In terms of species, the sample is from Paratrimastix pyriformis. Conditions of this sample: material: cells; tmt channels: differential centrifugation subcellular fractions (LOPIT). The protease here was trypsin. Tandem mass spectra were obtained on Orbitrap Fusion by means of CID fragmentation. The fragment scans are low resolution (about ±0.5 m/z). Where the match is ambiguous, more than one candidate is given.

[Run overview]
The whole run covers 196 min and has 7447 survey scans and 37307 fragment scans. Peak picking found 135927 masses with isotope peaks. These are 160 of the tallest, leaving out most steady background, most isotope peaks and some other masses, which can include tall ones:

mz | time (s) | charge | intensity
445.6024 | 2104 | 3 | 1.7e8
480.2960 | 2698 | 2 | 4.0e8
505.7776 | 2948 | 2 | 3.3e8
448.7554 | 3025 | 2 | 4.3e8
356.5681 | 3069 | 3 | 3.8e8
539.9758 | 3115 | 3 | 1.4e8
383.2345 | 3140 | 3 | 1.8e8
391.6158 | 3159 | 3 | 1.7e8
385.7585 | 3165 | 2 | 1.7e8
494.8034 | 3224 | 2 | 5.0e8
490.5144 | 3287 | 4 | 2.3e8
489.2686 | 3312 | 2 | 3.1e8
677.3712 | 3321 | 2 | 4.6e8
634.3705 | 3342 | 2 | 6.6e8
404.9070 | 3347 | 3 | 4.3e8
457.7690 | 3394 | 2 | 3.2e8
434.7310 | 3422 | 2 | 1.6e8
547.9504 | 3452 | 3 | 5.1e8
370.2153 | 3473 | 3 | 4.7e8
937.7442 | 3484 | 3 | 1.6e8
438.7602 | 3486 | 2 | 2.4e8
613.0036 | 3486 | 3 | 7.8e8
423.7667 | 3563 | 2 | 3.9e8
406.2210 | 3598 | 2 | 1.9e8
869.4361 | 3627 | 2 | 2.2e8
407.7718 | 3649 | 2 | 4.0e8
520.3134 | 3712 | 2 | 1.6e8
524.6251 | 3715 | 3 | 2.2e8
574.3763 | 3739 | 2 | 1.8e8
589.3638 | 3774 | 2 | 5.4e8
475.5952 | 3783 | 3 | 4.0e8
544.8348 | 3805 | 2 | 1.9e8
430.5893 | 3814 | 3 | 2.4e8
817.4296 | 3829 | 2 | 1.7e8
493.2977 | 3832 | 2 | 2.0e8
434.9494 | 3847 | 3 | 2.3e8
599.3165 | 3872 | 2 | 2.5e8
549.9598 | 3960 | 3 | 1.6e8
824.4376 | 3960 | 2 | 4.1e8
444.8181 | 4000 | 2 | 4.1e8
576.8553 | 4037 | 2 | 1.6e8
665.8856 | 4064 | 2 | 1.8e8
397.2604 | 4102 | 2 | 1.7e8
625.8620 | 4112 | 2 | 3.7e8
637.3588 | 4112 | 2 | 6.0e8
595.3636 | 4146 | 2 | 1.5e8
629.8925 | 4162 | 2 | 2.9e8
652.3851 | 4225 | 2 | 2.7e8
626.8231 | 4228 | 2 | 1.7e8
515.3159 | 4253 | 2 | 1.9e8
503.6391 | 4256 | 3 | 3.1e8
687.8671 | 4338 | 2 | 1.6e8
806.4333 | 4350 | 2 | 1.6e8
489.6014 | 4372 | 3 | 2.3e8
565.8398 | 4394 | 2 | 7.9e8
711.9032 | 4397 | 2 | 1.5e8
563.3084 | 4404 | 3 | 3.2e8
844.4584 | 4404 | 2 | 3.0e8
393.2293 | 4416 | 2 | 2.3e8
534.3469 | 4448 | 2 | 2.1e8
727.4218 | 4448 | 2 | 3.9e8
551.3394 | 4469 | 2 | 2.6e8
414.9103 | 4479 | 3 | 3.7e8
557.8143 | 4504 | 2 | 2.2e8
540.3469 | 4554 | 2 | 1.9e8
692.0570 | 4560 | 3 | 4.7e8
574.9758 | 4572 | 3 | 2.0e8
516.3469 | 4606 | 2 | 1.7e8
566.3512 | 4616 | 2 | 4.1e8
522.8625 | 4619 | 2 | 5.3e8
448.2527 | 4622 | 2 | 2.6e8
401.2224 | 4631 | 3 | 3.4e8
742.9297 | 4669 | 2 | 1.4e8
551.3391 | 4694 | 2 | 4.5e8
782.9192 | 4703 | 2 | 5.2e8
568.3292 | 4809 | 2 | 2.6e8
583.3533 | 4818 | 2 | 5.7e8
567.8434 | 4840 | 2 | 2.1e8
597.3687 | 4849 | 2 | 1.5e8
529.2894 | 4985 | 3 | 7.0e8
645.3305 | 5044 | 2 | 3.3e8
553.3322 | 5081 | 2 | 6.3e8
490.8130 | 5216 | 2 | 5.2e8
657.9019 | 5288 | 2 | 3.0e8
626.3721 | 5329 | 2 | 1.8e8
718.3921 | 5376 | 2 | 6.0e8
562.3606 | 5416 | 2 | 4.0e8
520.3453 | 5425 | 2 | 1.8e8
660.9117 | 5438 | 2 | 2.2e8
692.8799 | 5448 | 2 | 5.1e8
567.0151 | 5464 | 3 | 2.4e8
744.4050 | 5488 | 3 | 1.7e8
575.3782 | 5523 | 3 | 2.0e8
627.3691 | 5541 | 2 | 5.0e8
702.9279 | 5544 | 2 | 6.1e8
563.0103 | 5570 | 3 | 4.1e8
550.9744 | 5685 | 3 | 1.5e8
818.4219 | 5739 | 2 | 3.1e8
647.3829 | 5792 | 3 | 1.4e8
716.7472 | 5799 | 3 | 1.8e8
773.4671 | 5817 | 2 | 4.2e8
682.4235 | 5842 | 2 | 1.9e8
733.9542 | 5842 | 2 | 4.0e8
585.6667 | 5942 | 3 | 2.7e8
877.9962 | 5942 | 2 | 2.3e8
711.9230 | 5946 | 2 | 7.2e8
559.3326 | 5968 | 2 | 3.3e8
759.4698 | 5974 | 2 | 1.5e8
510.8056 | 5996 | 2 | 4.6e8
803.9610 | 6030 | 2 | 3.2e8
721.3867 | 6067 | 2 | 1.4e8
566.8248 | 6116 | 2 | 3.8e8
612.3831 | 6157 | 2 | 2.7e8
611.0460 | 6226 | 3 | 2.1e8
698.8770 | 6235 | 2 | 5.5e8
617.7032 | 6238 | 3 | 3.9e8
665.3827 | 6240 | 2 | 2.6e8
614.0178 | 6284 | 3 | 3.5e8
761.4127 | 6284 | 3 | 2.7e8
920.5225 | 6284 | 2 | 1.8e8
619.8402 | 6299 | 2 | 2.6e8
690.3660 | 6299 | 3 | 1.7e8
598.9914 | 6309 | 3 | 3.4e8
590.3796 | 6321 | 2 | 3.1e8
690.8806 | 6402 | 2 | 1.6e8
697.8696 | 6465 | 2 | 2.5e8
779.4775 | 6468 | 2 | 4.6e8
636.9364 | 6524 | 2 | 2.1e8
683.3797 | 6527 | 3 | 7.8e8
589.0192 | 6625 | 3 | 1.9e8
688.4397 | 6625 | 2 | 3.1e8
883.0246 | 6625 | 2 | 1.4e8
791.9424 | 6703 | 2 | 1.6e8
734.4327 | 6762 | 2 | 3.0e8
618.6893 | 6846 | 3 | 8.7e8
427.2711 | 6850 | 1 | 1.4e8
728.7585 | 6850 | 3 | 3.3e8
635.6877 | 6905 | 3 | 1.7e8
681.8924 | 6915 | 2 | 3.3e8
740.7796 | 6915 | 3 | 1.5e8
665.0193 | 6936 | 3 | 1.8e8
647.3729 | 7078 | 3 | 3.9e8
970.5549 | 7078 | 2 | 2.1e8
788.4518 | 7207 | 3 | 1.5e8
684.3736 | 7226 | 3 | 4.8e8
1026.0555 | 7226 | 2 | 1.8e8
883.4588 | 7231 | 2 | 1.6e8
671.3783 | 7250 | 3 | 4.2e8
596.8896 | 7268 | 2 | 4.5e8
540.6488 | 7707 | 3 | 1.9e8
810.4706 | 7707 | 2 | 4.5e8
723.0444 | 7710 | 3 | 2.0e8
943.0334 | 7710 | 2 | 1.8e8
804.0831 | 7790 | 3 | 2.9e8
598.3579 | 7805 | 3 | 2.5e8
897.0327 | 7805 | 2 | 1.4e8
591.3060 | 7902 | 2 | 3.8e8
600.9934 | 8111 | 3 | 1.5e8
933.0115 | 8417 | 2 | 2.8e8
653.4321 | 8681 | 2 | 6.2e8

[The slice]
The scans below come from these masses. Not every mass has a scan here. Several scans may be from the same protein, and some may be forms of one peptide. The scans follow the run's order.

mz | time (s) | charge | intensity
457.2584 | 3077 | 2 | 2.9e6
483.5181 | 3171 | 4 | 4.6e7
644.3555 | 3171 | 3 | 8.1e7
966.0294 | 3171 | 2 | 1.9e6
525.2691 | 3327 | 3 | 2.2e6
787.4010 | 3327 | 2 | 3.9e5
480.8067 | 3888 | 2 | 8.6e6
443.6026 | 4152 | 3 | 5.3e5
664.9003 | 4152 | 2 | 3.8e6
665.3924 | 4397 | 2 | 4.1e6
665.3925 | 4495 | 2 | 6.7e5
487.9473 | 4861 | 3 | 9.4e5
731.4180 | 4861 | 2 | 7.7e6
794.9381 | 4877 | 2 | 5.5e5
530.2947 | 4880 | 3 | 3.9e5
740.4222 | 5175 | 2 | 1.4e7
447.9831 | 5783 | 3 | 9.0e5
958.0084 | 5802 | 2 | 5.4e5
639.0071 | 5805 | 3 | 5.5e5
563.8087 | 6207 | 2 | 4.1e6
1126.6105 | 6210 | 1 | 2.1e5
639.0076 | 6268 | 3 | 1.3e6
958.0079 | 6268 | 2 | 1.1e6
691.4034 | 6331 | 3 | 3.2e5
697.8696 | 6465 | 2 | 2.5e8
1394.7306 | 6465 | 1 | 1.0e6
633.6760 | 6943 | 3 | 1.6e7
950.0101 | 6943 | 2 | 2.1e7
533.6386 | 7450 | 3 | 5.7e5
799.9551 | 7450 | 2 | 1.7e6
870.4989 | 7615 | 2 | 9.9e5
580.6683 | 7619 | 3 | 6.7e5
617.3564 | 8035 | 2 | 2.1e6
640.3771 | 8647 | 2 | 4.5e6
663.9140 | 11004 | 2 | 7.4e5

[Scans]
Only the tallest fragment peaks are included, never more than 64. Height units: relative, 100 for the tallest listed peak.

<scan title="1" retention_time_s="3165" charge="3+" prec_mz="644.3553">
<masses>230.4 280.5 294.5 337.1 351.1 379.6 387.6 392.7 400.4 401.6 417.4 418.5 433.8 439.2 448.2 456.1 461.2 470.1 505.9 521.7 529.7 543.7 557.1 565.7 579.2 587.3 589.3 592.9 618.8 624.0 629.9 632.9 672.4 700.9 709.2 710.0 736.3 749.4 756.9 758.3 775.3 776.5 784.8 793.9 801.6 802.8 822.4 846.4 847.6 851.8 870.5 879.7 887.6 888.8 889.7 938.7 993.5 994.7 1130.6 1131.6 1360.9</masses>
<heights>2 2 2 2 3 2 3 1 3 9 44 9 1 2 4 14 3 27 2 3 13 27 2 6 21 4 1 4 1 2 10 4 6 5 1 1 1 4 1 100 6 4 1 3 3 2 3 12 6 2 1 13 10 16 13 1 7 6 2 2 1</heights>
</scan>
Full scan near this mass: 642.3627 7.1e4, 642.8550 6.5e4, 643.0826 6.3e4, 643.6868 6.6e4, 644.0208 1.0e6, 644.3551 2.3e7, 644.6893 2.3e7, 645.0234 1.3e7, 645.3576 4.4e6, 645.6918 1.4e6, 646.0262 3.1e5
Interpretation: [+229.1629]-K[+229.1629]LTHFAEGGDAGNR
Conf.: almost certain, 99%
Also possible: none in contention
Peak annotations: 417.4 y4; 775.3 y8; 846.4 y9; 993.5 y10; 1130.6 y11; 565.7 y11++; 587.3 b1; 294.5 b1++; 801.6 b3; 401.6 b3++; 470.1 b4++; 543.7 b5++; 579.2 b6++; 758.3 b10++; 529.7 b11+++; 400.4 y4-NH3; 418.5 y4 13C; 847.6 y9 13C

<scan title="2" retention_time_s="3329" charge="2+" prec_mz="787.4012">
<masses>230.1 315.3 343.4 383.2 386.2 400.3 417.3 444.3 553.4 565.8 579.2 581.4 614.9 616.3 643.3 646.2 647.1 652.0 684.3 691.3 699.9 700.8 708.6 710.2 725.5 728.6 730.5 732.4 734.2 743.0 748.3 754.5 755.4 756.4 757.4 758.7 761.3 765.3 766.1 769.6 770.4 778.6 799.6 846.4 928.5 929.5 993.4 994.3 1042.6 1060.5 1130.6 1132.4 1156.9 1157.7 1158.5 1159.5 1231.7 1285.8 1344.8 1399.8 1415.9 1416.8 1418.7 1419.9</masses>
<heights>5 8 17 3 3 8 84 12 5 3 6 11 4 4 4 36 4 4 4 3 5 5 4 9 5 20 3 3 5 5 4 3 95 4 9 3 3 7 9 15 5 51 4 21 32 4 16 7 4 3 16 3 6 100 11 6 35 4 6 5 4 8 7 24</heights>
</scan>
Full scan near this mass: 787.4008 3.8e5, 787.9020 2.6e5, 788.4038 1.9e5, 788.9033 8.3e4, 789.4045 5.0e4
Against scan 1, the neutral mass is about 357.26 Da lighter. The peaks in common include scan 1's y4, y9, y10, y11 and y11++. Moved by the same mass: that scan's b3 to 444.3 (b2 here).
Interpretation: [+229.1629]-LTHFAEGGDAGNR
Conf.: almost certain, 99%
Also possible: none in contention
Peak annotations: 417.3 y4; 646.2 y7; 846.4 y9; 993.4 y10; 1130.6 y11; 565.8 y11++; 1231.7 y12; 343.4 b1; 444.3 b2; 581.4 b3; 728.6 b4; 799.6 b5; 928.5 b6; 1042.6 b8; 1157.7 b9; 1285.8 b11; 1399.8 b12; 400.3 y4-NH3; 757.4 y8-H2O; 710.2 b4-H2O; 315.3 a1; 553.4 a3; 778.6 parent-H2O++; 647.1 y7 13C; 929.5 b6 13C; 994.3 y10 13C; 1158.5 b9 13C

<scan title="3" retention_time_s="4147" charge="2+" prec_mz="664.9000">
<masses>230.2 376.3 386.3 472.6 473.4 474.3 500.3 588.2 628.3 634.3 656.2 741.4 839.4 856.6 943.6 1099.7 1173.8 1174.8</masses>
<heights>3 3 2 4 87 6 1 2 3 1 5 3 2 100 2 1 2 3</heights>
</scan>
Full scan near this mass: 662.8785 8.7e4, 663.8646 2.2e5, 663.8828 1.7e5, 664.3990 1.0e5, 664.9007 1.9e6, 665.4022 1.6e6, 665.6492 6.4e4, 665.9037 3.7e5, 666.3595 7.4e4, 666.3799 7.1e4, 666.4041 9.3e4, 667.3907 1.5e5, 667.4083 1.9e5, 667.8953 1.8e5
Interpretation: [+229.1629]-GVNQLDPK[+229.1629]
Conf.: almost certain, 99%
Also possible: none in contention
Peak annotations: 376.3 y1; 473.4 y2; 588.2 y3; 943.6 y6; 472.6 y6++; 386.3 b2; 500.3 b3; 628.3 b4; 741.4 b5; 856.6 b6; 839.4 b6-NH3; 474.3 y2 13C

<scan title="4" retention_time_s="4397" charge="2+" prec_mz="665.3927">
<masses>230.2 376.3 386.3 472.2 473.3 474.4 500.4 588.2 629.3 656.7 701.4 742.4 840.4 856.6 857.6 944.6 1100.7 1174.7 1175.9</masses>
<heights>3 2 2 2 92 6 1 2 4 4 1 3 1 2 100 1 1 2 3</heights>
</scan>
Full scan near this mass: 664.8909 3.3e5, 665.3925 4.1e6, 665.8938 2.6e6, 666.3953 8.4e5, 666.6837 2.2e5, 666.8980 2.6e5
Against scan 3, this peptide measures about 0.99 Da heavier. Shared peaks include scan 3's b2, b3, y1 and y2.
Interpretation: [+229.1629]-GVNQ[+0.9840]LDPK[+229.1629]
Conf.: highly likely, 90%
Also possible: [+229.1629]-GVN[+0.9840]QLDPK[+229.1629] [less likely, 5%]
Peak annotations, assuming the first: 376.3 y1; 473.3 y2; 944.6 y6; 386.3 b2; 500.4 b3; 629.3 b4; 742.4 b5; 857.6 b6; 656.7 parent-H2O++; 474.4 y2 13C

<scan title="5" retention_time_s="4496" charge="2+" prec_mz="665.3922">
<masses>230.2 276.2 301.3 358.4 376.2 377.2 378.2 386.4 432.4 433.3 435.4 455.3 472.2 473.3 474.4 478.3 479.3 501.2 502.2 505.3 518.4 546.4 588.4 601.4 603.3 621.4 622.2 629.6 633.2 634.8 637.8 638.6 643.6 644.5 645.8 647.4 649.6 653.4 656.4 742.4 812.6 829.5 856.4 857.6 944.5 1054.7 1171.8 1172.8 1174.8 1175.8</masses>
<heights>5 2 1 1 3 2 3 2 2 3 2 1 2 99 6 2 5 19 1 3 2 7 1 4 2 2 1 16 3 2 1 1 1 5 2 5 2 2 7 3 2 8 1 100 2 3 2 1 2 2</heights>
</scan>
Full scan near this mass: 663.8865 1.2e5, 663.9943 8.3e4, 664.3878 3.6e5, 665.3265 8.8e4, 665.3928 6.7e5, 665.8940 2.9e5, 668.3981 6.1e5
The same precursor as scan 4, but 2 min later. A modification may sit on another residue here, which would move the fragments between the two sites. Shared peaks include that scan's b4, b5, b6 and y1.
Interpretation: [+229.1629]-GVN[+0.9840]QLDPK[+229.1629]
Conf.: almost certain, 99%
Also possible: none in contention
Peak annotations: 376.2 y1; 829.5 y5; 501.2 b3; 629.6 b4; 742.4 b5; 857.6 b6; 812.6 y5-NH3; 601.4 a4; 473.3 y2 or a3; 656.4 parent-H2O++; 502.2 b3 13C

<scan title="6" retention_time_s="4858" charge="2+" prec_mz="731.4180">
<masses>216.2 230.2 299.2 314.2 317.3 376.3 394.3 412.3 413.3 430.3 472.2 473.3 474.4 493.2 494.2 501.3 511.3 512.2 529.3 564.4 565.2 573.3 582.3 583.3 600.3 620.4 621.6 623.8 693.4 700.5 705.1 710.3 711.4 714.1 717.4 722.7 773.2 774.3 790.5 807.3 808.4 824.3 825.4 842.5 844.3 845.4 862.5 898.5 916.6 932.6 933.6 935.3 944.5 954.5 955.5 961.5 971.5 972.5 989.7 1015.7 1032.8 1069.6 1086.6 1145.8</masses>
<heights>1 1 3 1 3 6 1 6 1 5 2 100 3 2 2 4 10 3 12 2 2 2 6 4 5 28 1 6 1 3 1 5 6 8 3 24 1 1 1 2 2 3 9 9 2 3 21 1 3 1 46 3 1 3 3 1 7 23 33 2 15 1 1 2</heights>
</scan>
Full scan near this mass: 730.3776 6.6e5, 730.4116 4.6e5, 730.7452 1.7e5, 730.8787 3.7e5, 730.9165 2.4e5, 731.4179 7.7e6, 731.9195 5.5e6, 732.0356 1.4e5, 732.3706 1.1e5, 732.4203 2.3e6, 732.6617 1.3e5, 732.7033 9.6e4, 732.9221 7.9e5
Interpretation: TNTLVAQNFPK[+229.1629]
Conf.: almost certain, 99%
Also possible: none in contention
Peak annotations: 376.3 y1; 473.3 y2; 620.4 y3; 862.5 y5; 933.6 y6; 1032.8 y7; 623.8 y9++; 317.3 b3; 430.3 b4; 529.3 b5; 600.3 b6; 842.5 b8; 989.7 b9; 1086.6 b10; 717.4 y4-NH3; 916.6 y6-NH3; 299.2 b3-H2O; 412.3 b4-H2O; 511.3 b5-H2O; 582.3 b6-H2O; 711.4 b7-NH3; 825.4 b8-NH3; 971.5 b9-H2O; 972.5 b9-NH3; 501.3 a5; 700.5 a7; 722.7 parent-H2O++; 474.4 y2 13C

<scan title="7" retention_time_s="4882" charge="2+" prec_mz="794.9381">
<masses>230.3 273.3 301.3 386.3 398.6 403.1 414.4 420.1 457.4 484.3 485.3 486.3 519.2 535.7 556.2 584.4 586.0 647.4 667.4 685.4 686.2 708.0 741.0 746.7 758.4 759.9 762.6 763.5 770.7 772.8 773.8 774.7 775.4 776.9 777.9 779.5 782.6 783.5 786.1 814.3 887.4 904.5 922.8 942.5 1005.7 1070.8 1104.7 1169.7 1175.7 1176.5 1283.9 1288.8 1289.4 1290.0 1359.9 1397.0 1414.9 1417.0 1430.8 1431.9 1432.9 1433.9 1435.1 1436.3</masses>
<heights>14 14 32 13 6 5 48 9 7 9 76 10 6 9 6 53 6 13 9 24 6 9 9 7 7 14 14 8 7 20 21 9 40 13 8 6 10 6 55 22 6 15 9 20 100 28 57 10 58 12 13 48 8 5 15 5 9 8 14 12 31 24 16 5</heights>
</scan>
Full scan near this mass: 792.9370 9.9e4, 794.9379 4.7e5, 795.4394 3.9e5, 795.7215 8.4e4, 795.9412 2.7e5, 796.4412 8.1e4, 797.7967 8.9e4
Interpretation: [+229.1629]-ALAVTEQQVNMR
Conf.: almost certain, 99%
Also possible: none in contention
Peak annotations: 420.1 y3; 519.2 y4; 647.4 y5; 775.4 y6; 904.5 y7; 1005.7 y8; 1104.7 y9; 1175.7 y10; 1288.8 y11; 301.3 b1; 414.4 b2; 485.3 b3; 584.4 b4; 685.4 b5; 942.5 b7; 1070.8 b8; 1169.7 b9; 1283.9 b10; 1414.9 b11; 403.1 y3-NH3; 758.4 y6-NH3; 887.4 y7-NH3; 667.4 b5-H2O; 1397.0 b11-H2O; 273.3 a1; 386.3 a2; 457.4 a3; 786.1 parent-H2O++; 486.3 b3 13C

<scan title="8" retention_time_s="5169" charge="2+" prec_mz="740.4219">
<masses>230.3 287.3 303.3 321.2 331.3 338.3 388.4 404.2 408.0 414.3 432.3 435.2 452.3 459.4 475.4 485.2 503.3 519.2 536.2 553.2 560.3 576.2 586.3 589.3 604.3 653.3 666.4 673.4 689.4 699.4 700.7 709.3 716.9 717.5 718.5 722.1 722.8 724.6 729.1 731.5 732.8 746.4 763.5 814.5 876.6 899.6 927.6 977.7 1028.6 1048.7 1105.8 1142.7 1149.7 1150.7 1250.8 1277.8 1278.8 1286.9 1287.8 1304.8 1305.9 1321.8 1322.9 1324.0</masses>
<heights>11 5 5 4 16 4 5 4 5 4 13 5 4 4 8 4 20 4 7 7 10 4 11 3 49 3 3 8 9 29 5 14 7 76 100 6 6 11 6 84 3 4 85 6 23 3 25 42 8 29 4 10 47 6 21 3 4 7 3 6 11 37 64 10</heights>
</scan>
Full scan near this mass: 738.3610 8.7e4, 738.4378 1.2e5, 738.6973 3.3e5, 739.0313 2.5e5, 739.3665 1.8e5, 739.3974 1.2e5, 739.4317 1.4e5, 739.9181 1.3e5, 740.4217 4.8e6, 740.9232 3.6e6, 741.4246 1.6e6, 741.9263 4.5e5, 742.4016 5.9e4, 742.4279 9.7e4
Interpretation: [+229.1629]-TTATLPITNYR
Conf.: almost certain, 99%
Also possible: none in contention
Peak annotations: 338.3 y2; 452.3 y3; 666.4 y5; 763.5 y6; 876.6 y7; 977.7 y8; 1048.7 y9; 1149.7 y10; 331.3 b1; 432.3 b2; 503.3 b3; 604.3 b4; 717.5 b5; 814.5 b6; 927.6 b7; 1028.6 b8; 1142.7 b9; 1305.9 b10; 321.2 y2-NH3; 435.2 y3-NH3; 536.2 y4-NH3; 746.4 y6-NH3; 414.3 b2-H2O; 586.3 b4-H2O; 699.4 b5-H2O; 303.3 a1; 475.4 a3; 689.4 a5; 1277.8 a10; 731.5 parent-H2O++; 1150.7 y10 13C

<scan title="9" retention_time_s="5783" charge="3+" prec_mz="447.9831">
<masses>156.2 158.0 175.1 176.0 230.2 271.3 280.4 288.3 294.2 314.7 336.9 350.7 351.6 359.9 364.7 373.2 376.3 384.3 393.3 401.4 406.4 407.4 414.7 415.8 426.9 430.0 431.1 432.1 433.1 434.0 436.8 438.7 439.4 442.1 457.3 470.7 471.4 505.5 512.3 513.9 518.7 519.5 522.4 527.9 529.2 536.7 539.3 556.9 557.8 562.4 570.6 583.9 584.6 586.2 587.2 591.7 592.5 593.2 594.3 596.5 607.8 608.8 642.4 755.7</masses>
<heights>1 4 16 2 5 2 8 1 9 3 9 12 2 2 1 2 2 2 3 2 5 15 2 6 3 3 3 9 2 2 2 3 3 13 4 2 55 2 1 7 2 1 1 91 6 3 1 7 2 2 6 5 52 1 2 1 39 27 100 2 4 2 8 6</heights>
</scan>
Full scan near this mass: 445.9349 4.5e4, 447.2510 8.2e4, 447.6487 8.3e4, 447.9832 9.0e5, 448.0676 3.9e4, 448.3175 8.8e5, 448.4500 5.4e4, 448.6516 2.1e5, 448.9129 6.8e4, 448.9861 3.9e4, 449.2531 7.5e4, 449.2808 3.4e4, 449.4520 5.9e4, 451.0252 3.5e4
Interpretation: [+229.1629]-K[+229.1629]ILQLLR
Conf.: almost certain, 99%
Also possible: none in contention
Peak annotations: 175.1 y1; 401.4 y3; 529.2 y4; 642.4 y5; 755.7 y6; 294.2 b1++; 350.7 b2++; 407.4 b3++; 471.4 b4++; 527.9 b5++; 584.6 b6++; 158.0 y1-NH3; 442.1 parent-H2O+++

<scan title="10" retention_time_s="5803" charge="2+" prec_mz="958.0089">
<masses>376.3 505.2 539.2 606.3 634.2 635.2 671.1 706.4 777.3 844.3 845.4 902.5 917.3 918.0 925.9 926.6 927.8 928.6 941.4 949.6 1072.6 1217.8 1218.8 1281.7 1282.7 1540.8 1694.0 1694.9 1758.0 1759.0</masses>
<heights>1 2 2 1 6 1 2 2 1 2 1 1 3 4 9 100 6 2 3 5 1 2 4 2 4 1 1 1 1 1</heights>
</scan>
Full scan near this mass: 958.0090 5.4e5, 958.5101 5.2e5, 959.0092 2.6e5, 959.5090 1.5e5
Interpretation: [+229.1629]-SMGEPINM[+15.9949]ASLYK[+229.1629]
Conf.: highly likely, 90%
Also possible: none in contention
Peak annotations: 539.2 y2; 1281.7 y9; 505.2 b3; 634.2 b4; 844.3 b6; 941.4 b7-NH3; 635.2 b4 13C; 845.4 b6 13C

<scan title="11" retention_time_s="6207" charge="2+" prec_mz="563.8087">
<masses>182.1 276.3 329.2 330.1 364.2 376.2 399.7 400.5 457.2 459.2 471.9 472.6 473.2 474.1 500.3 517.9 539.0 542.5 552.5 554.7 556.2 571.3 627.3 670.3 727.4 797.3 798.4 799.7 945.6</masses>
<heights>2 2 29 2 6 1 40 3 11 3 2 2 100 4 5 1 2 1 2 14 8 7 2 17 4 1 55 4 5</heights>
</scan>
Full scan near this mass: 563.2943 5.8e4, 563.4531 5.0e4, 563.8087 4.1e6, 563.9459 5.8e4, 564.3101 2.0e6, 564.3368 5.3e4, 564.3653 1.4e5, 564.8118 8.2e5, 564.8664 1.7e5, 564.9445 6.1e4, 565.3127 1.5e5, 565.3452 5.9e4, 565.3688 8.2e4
Interpretation: [+229.1629]-QAAAVGAFY
Conf.: almost certain, 99%
Also possible: none in contention
Peak annotations: 182.1 y1; 329.2 y2; 457.2 y4; 556.2 y5; 627.3 y6; 500.3 b3; 571.3 b4; 670.3 b5; 727.4 b6; 798.4 b7; 945.6 b8; 554.7 parent-H2O++

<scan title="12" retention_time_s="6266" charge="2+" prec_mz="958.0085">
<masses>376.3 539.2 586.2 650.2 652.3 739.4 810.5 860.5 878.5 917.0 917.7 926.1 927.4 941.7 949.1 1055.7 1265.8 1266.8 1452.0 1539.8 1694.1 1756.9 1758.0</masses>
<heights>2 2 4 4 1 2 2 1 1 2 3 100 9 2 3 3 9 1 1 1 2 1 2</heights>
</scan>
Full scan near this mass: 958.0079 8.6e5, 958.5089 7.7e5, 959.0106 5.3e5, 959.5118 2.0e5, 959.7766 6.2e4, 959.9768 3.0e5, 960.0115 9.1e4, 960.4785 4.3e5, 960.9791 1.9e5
Interpretation: [+229.1629]-SM[+15.9949]GEPINMASLYK[+229.1629]
Conf.: almost certain, 99%
Also possible: none in contention
Peak annotations: 376.3 y1; 539.2 y2; 810.5 y5; 1055.7 y7; 1265.8 y9; 650.2 b4; 860.5 b6; 1539.8 b12; 949.1 parent-H2O++; 1266.8 y9 13C

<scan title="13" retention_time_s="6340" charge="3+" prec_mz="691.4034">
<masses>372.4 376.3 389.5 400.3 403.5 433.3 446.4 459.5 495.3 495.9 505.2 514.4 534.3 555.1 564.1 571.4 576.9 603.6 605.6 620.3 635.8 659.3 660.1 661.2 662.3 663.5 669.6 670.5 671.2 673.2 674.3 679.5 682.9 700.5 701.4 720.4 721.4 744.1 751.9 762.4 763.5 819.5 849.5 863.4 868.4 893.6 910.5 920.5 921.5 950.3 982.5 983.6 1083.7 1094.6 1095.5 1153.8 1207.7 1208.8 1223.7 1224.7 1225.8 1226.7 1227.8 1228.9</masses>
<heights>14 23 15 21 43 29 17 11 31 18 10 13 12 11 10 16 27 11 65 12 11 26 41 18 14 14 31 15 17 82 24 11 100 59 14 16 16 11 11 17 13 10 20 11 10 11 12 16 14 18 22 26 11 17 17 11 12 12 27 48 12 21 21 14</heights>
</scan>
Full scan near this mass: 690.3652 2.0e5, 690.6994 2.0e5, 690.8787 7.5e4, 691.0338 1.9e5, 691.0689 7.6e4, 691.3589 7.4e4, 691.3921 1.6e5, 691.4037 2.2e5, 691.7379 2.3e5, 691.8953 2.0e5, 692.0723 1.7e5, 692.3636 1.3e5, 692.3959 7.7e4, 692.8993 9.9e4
Interpretation: [+229.1629]-LVEPHIAYGYPNLK[+229.1629]
Conf.: almost certain, 99%
Also possible: none in contention
Peak annotations: 376.3 y1; 603.6 y3; 700.5 y4; 863.4 y5; 920.5 y6; 1083.7 y7; 571.4 b3; 403.5 b5++; 495.3 b7++; 576.9 b8++; 605.6 b9++; 701.4 y4 13C

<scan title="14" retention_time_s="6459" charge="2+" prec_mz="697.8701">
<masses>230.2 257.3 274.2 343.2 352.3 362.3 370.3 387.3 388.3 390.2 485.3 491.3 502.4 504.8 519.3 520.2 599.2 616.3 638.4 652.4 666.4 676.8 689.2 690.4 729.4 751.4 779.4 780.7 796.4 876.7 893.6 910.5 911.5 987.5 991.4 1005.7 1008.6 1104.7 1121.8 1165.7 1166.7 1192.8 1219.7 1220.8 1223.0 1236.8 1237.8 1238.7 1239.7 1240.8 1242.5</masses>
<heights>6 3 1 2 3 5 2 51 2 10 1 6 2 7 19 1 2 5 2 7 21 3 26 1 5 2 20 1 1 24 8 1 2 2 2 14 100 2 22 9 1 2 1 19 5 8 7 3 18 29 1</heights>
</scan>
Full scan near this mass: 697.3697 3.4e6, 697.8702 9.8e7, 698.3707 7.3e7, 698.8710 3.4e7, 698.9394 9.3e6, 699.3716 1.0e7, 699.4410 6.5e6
Interpretation: [+229.1629]-C[+57.0215]EFINDLVR
Conf.: almost certain, 99%
Also possible: none in contention
Peak annotations: 274.2 y2; 387.3 y3; 502.4 y4; 616.3 y5; 729.4 y6; 876.7 y7; 1005.7 y8; 390.2 b1; 519.3 b2; 666.4 b3; 779.4 b4; 893.6 b5; 1008.6 b6; 1121.8 b7; 1220.8 b8; 257.3 y2-NH3; 370.3 y3-NH3; 991.4 b6-NH3; 362.3 a1; 491.3 a2; 689.2 parent-H2O++; 388.3 y3 13C; 520.2 b2 13C

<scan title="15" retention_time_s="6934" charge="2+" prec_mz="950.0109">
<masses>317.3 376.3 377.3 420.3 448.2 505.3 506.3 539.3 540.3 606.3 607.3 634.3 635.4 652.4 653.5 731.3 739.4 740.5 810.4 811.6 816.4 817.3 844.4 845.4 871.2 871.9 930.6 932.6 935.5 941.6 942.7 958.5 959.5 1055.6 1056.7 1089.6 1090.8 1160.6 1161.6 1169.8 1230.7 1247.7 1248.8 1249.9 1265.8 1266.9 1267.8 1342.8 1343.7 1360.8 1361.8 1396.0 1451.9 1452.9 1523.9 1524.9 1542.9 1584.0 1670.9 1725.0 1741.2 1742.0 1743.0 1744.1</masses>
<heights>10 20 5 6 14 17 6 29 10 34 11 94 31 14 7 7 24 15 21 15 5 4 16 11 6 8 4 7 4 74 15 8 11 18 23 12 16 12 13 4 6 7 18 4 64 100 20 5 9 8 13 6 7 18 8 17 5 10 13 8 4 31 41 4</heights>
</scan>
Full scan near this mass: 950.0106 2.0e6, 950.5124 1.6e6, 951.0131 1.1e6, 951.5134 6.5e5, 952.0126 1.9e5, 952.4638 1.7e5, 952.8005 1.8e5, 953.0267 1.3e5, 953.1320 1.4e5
Relative to scan 12, the neutral mass is about 16.00 Da lighter. The peaks in common include scan 12's y1, y2, y5, y7 and y9. Moved by the same mass: scan 12's b4 to 634.3, b6 to 844.4, b12 to 1523.9.
Interpretation: [+229.1629]-SMGEPINMASLYK[+229.1629]
Conf.: almost certain, 99%
Also possible: none in contention
Peak annotations: 376.3 y1; 539.3 y2; 652.4 y3; 739.4 y4; 810.4 y5; 1055.6 y7; 1265.8 y9; 1451.9 y11; 317.3 b1; 448.2 b2; 505.3 b3; 634.3 b4; 731.3 b5; 844.4 b6; 958.5 b7; 1089.6 b8; 1160.6 b9; 1360.8 b11; 1523.9 b12; 1230.7 b10-NH3; 1343.7 b11-NH3; 420.3 a2; 606.3 a4; 816.4 a6; 930.6 a7; 377.3 y1 13C; 506.3 b3 13C; 540.3 y2 13C; 635.4 b4 13C; 653.5 y3 13C; 740.5 y4 13C; 845.4 b6 13C

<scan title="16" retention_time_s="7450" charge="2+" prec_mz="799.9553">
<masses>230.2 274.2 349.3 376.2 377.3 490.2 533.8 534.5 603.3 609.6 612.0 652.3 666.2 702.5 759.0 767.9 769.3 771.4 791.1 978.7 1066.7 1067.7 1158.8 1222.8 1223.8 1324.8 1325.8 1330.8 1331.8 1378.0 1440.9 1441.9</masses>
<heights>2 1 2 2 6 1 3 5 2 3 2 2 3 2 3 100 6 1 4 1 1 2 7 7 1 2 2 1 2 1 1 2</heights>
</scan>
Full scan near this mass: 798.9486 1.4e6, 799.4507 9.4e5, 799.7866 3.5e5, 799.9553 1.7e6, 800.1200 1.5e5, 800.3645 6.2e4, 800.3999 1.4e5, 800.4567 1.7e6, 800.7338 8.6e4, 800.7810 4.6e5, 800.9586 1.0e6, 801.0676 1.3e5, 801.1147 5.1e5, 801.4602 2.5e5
Interpretation: [+229.1629]-FPM[+15.9949]FEVLNK[+229.1629]
Conf.: almost certain, 99%
Also possible: none in contention
Peak annotations: 376.2 y1; 1222.8 y8; 377.3 b1; 349.3 a1; 791.1 parent-H2O++

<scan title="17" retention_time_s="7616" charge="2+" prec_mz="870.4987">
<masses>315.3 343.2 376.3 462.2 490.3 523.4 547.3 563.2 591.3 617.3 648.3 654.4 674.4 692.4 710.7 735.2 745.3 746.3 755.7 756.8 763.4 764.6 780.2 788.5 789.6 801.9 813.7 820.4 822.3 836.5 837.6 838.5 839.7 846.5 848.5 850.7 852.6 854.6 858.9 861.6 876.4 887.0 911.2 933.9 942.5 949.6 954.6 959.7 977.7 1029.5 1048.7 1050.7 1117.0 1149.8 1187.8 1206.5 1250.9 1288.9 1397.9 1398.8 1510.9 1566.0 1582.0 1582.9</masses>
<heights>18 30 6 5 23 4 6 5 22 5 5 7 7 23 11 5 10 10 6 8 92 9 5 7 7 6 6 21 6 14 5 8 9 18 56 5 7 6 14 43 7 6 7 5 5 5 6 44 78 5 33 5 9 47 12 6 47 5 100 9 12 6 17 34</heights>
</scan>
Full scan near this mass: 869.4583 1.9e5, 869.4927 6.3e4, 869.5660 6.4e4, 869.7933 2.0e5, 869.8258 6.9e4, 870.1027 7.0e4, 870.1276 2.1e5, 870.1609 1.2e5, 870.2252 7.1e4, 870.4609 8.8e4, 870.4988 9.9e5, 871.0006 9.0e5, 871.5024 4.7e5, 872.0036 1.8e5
Relative to scan 8, this peptide measures about 260.15 Da heavier. The peaks in common include that scan's y7, y9 and y10. Moved by the same mass: that scan's b1 to 591.3 (b3 here), b2 to 692.4 (b4 here), b7 to 1187.8 (b9 here), b8 to 1288.9 (b10 here), b10 to 1566.0 (b12 here).
Interpretation: [+229.1629]-IFTTATLPITNYR
Conf.: almost certain, 99%
Also possible: none in contention
Peak annotations: 876.4 y7; 1048.7 y9; 1149.8 y10; 1250.9 y11; 1397.9 y12; 343.2 b1; 490.3 b2; 591.3 b3; 692.4 b4; 1187.8 b9; 1288.9 b10; 1566.0 b12; 648.3 y5-H2O; 674.4 b4-H2O; 846.5 b6-H2O; 959.7 b7-H2O; 315.3 a1; 462.2 a2; 836.5 a6; 949.6 a7; 745.3 b5-H2O or y6-H2O; 763.4 y6 or b5; 977.7 y8 or b7; 861.6 parent-H2O++; 1398.8 y12 13C

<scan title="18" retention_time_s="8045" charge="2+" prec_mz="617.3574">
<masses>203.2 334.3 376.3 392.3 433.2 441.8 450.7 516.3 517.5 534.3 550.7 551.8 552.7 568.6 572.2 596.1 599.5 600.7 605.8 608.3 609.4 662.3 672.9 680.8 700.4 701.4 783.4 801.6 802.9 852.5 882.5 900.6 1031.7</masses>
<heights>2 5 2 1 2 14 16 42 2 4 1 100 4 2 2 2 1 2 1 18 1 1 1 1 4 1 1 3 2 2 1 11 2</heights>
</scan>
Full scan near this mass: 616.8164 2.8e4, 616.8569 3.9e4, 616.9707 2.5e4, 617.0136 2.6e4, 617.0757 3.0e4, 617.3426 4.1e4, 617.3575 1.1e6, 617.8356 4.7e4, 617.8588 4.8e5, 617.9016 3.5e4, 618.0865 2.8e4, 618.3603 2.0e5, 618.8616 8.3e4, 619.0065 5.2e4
Interpretation: [+229.1629]-SAALGATVMAL
Conf.: almost certain, 99%
Also possible: none in contention
Peak annotations: 203.2 y2; 334.3 y3; 534.3 y5; 572.2 b4; 700.4 b6; 801.6 b7; 900.6 b8; 1031.7 b9; 608.3 parent-H2O++; 701.4 b6 13C

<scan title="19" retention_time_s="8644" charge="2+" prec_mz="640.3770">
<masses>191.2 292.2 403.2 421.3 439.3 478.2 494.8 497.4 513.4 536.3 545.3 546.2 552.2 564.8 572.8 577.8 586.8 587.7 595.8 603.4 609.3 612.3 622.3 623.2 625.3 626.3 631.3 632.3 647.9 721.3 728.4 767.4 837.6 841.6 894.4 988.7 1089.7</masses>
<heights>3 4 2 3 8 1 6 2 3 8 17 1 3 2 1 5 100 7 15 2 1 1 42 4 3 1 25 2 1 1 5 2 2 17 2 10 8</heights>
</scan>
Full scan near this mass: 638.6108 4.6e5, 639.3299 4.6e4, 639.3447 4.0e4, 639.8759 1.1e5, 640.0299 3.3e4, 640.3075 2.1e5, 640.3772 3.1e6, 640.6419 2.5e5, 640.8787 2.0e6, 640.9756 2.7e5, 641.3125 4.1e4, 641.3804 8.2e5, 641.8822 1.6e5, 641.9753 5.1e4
Interpretation: [+229.1629]-GLISGAIFTTA
Conf.: almost certain, 99%
Also possible: none in contention
Peak annotations: 191.2 y2; 292.2 y3; 439.3 y4; 552.2 y5; 767.4 y8; 513.4 b3; 728.4 b6; 841.6 b7; 988.7 b8; 1089.7 b9; 421.3 y4-H2O; 631.3 parent-H2O++

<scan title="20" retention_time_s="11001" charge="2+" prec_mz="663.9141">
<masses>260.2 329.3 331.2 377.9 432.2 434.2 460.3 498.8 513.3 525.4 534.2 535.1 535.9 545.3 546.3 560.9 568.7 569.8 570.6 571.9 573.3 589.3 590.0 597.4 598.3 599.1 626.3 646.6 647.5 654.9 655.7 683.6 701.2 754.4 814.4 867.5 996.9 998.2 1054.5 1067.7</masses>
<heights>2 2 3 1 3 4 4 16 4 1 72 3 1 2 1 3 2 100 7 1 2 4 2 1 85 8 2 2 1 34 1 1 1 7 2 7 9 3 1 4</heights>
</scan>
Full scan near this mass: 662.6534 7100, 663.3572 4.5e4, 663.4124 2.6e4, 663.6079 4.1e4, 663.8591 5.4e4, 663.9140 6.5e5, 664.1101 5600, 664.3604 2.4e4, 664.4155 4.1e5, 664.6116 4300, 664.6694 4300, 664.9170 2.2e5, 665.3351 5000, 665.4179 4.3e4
Interpretation: [+229.1629]-VAILGALEAAGL
Conf.: almost certain, 99%
Also possible: none in contention
Peak annotations: 331.2 y4; 460.3 y5; 573.3 y6; 513.3 b3; 754.4 b6; 867.5 b7; 996.9 b8; 1067.7 b9; 598.3 a4; 654.9 parent-H2O++

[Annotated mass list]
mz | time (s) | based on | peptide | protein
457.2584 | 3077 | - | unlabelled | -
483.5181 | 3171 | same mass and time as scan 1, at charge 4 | [+229.1629]-K[+229.1629]LTHFAEGGDAGNR | Multisubstrate pseudouridine synthase 7 (A0ABQ8USG0)
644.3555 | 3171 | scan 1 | [+229.1629]-K[+229.1629]LTHFAEGGDAGNR | Multisubstrate pseudouridine synthase 7 (A0ABQ8USG0)
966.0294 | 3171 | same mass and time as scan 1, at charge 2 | [+229.1629]-K[+229.1629]LTHFAEGGDAGNR | Multisubstrate pseudouridine synthase 7 (A0ABQ8USG0)
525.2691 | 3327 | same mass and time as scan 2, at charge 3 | [+229.1629]-LTHFAEGGDAGNR | Multisubstrate pseudouridine synthase 7 (A0ABQ8USG0)
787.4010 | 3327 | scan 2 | [+229.1629]-LTHFAEGGDAGNR | Multisubstrate pseudouridine synthase 7 (A0ABQ8USG0)
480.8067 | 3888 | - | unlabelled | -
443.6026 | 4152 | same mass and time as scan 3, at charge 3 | [+229.1629]-GVNQLDPK[+229.1629] | Multisubstrate pseudouridine synthase 7 (A0ABQ8USG0)
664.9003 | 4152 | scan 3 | [+229.1629]-GVNQLDPK[+229.1629] | Multisubstrate pseudouridine synthase 7 (A0ABQ8USG0)
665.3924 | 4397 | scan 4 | [+229.1629]-GVNQ[+0.9840]LDPK[+229.1629] (site uncertain) | Multisubstrate pseudouridine synthase 7 (A0ABQ8USG0)
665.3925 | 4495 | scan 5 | [+229.1629]-GVN[+0.9840]QLDPK[+229.1629] | Multisubstrate pseudouridine synthase 7 (A0ABQ8USG0)
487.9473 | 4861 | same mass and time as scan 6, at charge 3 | TNTLVAQNFPK[+229.1629] | Membrane carrier 4 (M4QWA2)
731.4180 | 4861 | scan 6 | TNTLVAQNFPK[+229.1629] | Membrane carrier 4 (M4QWA2)
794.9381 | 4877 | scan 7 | [+229.1629]-ALAVTEQQVNMR | Alanyl-tRNA editing protein Aarsd1 (A0ABQ8UTY7)
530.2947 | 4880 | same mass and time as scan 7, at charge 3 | [+229.1629]-ALAVTEQQVNMR | Alanyl-tRNA editing protein Aarsd1 (A0ABQ8UTY7)
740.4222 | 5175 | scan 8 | [+229.1629]-TTATLPITNYR | Membrane carrier 4 (M4QWA2)
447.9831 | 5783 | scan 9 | [+229.1629]-K[+229.1629]ILQLLR | Multisubstrate pseudouridine synthase 7 (A0ABQ8USG0)
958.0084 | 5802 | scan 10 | [+229.1629]-SMGEPINM[+15.9949]ASLYK[+229.1629] | Membrane carrier 4 (M4QWA2)
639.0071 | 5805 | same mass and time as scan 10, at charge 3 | [+229.1629]-SMGEPINM[+15.9949]ASLYK[+229.1629] | Membrane carrier 4 (M4QWA2)
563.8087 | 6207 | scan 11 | [+229.1629]-QAAAVGAFY | Multisubstrate pseudouridine synthase 7 (A0ABQ8USG0)
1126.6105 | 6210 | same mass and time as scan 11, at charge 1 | [+229.1629]-QAAAVGAFY | Multisubstrate pseudouridine synthase 7 (A0ABQ8USG0)
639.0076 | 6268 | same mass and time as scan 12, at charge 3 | [+229.1629]-SM[+15.9949]GEPINMASLYK[+229.1629] | Membrane carrier 4 (M4QWA2)
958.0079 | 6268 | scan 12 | [+229.1629]-SM[+15.9949]GEPINMASLYK[+229.1629] | Membrane carrier 4 (M4QWA2)
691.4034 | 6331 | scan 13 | [+229.1629]-LVEPHIAYGYPNLK[+229.1629] | Multisubstrate pseudouridine synthase 7 (A0ABQ8USG0)
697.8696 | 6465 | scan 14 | [+229.1629]-C[+57.0215]EFINDLVR | Multisubstrate pseudouridine synthase 7 (A0ABQ8USG0)
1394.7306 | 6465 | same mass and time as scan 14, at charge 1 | [+229.1629]-C[+57.0215]EFINDLVR | Multisubstrate pseudouridine synthase 7 (A0ABQ8USG0)
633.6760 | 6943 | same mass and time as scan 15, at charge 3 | [+229.1629]-SMGEPINMASLYK[+229.1629] | Membrane carrier 4 (M4QWA2)
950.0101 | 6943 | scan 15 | [+229.1629]-SMGEPINMASLYK[+229.1629] | Membrane carrier 4 (M4QWA2)
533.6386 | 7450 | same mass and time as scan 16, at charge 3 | [+229.1629]-FPM[+15.9949]FEVLNK[+229.1629] | Membrane carrier 4 (M4QWA2)
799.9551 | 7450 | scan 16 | [+229.1629]-FPM[+15.9949]FEVLNK[+229.1629] | Membrane carrier 4 (M4QWA2)
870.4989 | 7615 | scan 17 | [+229.1629]-IFTTATLPITNYR | Membrane carrier 4 (M4QWA2)
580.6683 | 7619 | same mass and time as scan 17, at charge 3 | [+229.1629]-IFTTATLPITNYR | Membrane carrier 4 (M4QWA2)
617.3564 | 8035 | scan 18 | [+229.1629]-SAALGATVMAL | Membrane carrier 4 (M4QWA2)
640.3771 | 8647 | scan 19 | [+229.1629]-GLISGAIFTTA | Membrane carrier 4 (M4QWA2)
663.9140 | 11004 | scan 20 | [+229.1629]-VAILGALEAAGL | Alanyl-tRNA editing protein Aarsd1 (A0ABQ8UTY7)

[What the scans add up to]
- Scans 1, 2, 3, 4, 5, 9, 11, 13 and 14: 7 peptides of Multisubstrate pseudouridine synthase 7 (PAPYR_1242, A0ABQ8USG0). These scans cover residues 711-719, 734-741, 744-750, 772-785 and 860-882 of its 885 residues.
- Scans 6, 8, 10, 12, 15, 16, 17, 18 and 19: 7 peptides of Membrane carrier 4 (PAPYR_9238, M4QWA2). These scans cover residues 89-97, 110-128, 132-144, 163-173 and 225-235 of its 268 residues.
- Scans 7 and 20: 2 peptides of Alanyl-tRNA editing protein Aarsd1 (PAPYR_916, A0ABQ8UTY7). These scans cover residues 157-168 and 489-500 of its 500 residues.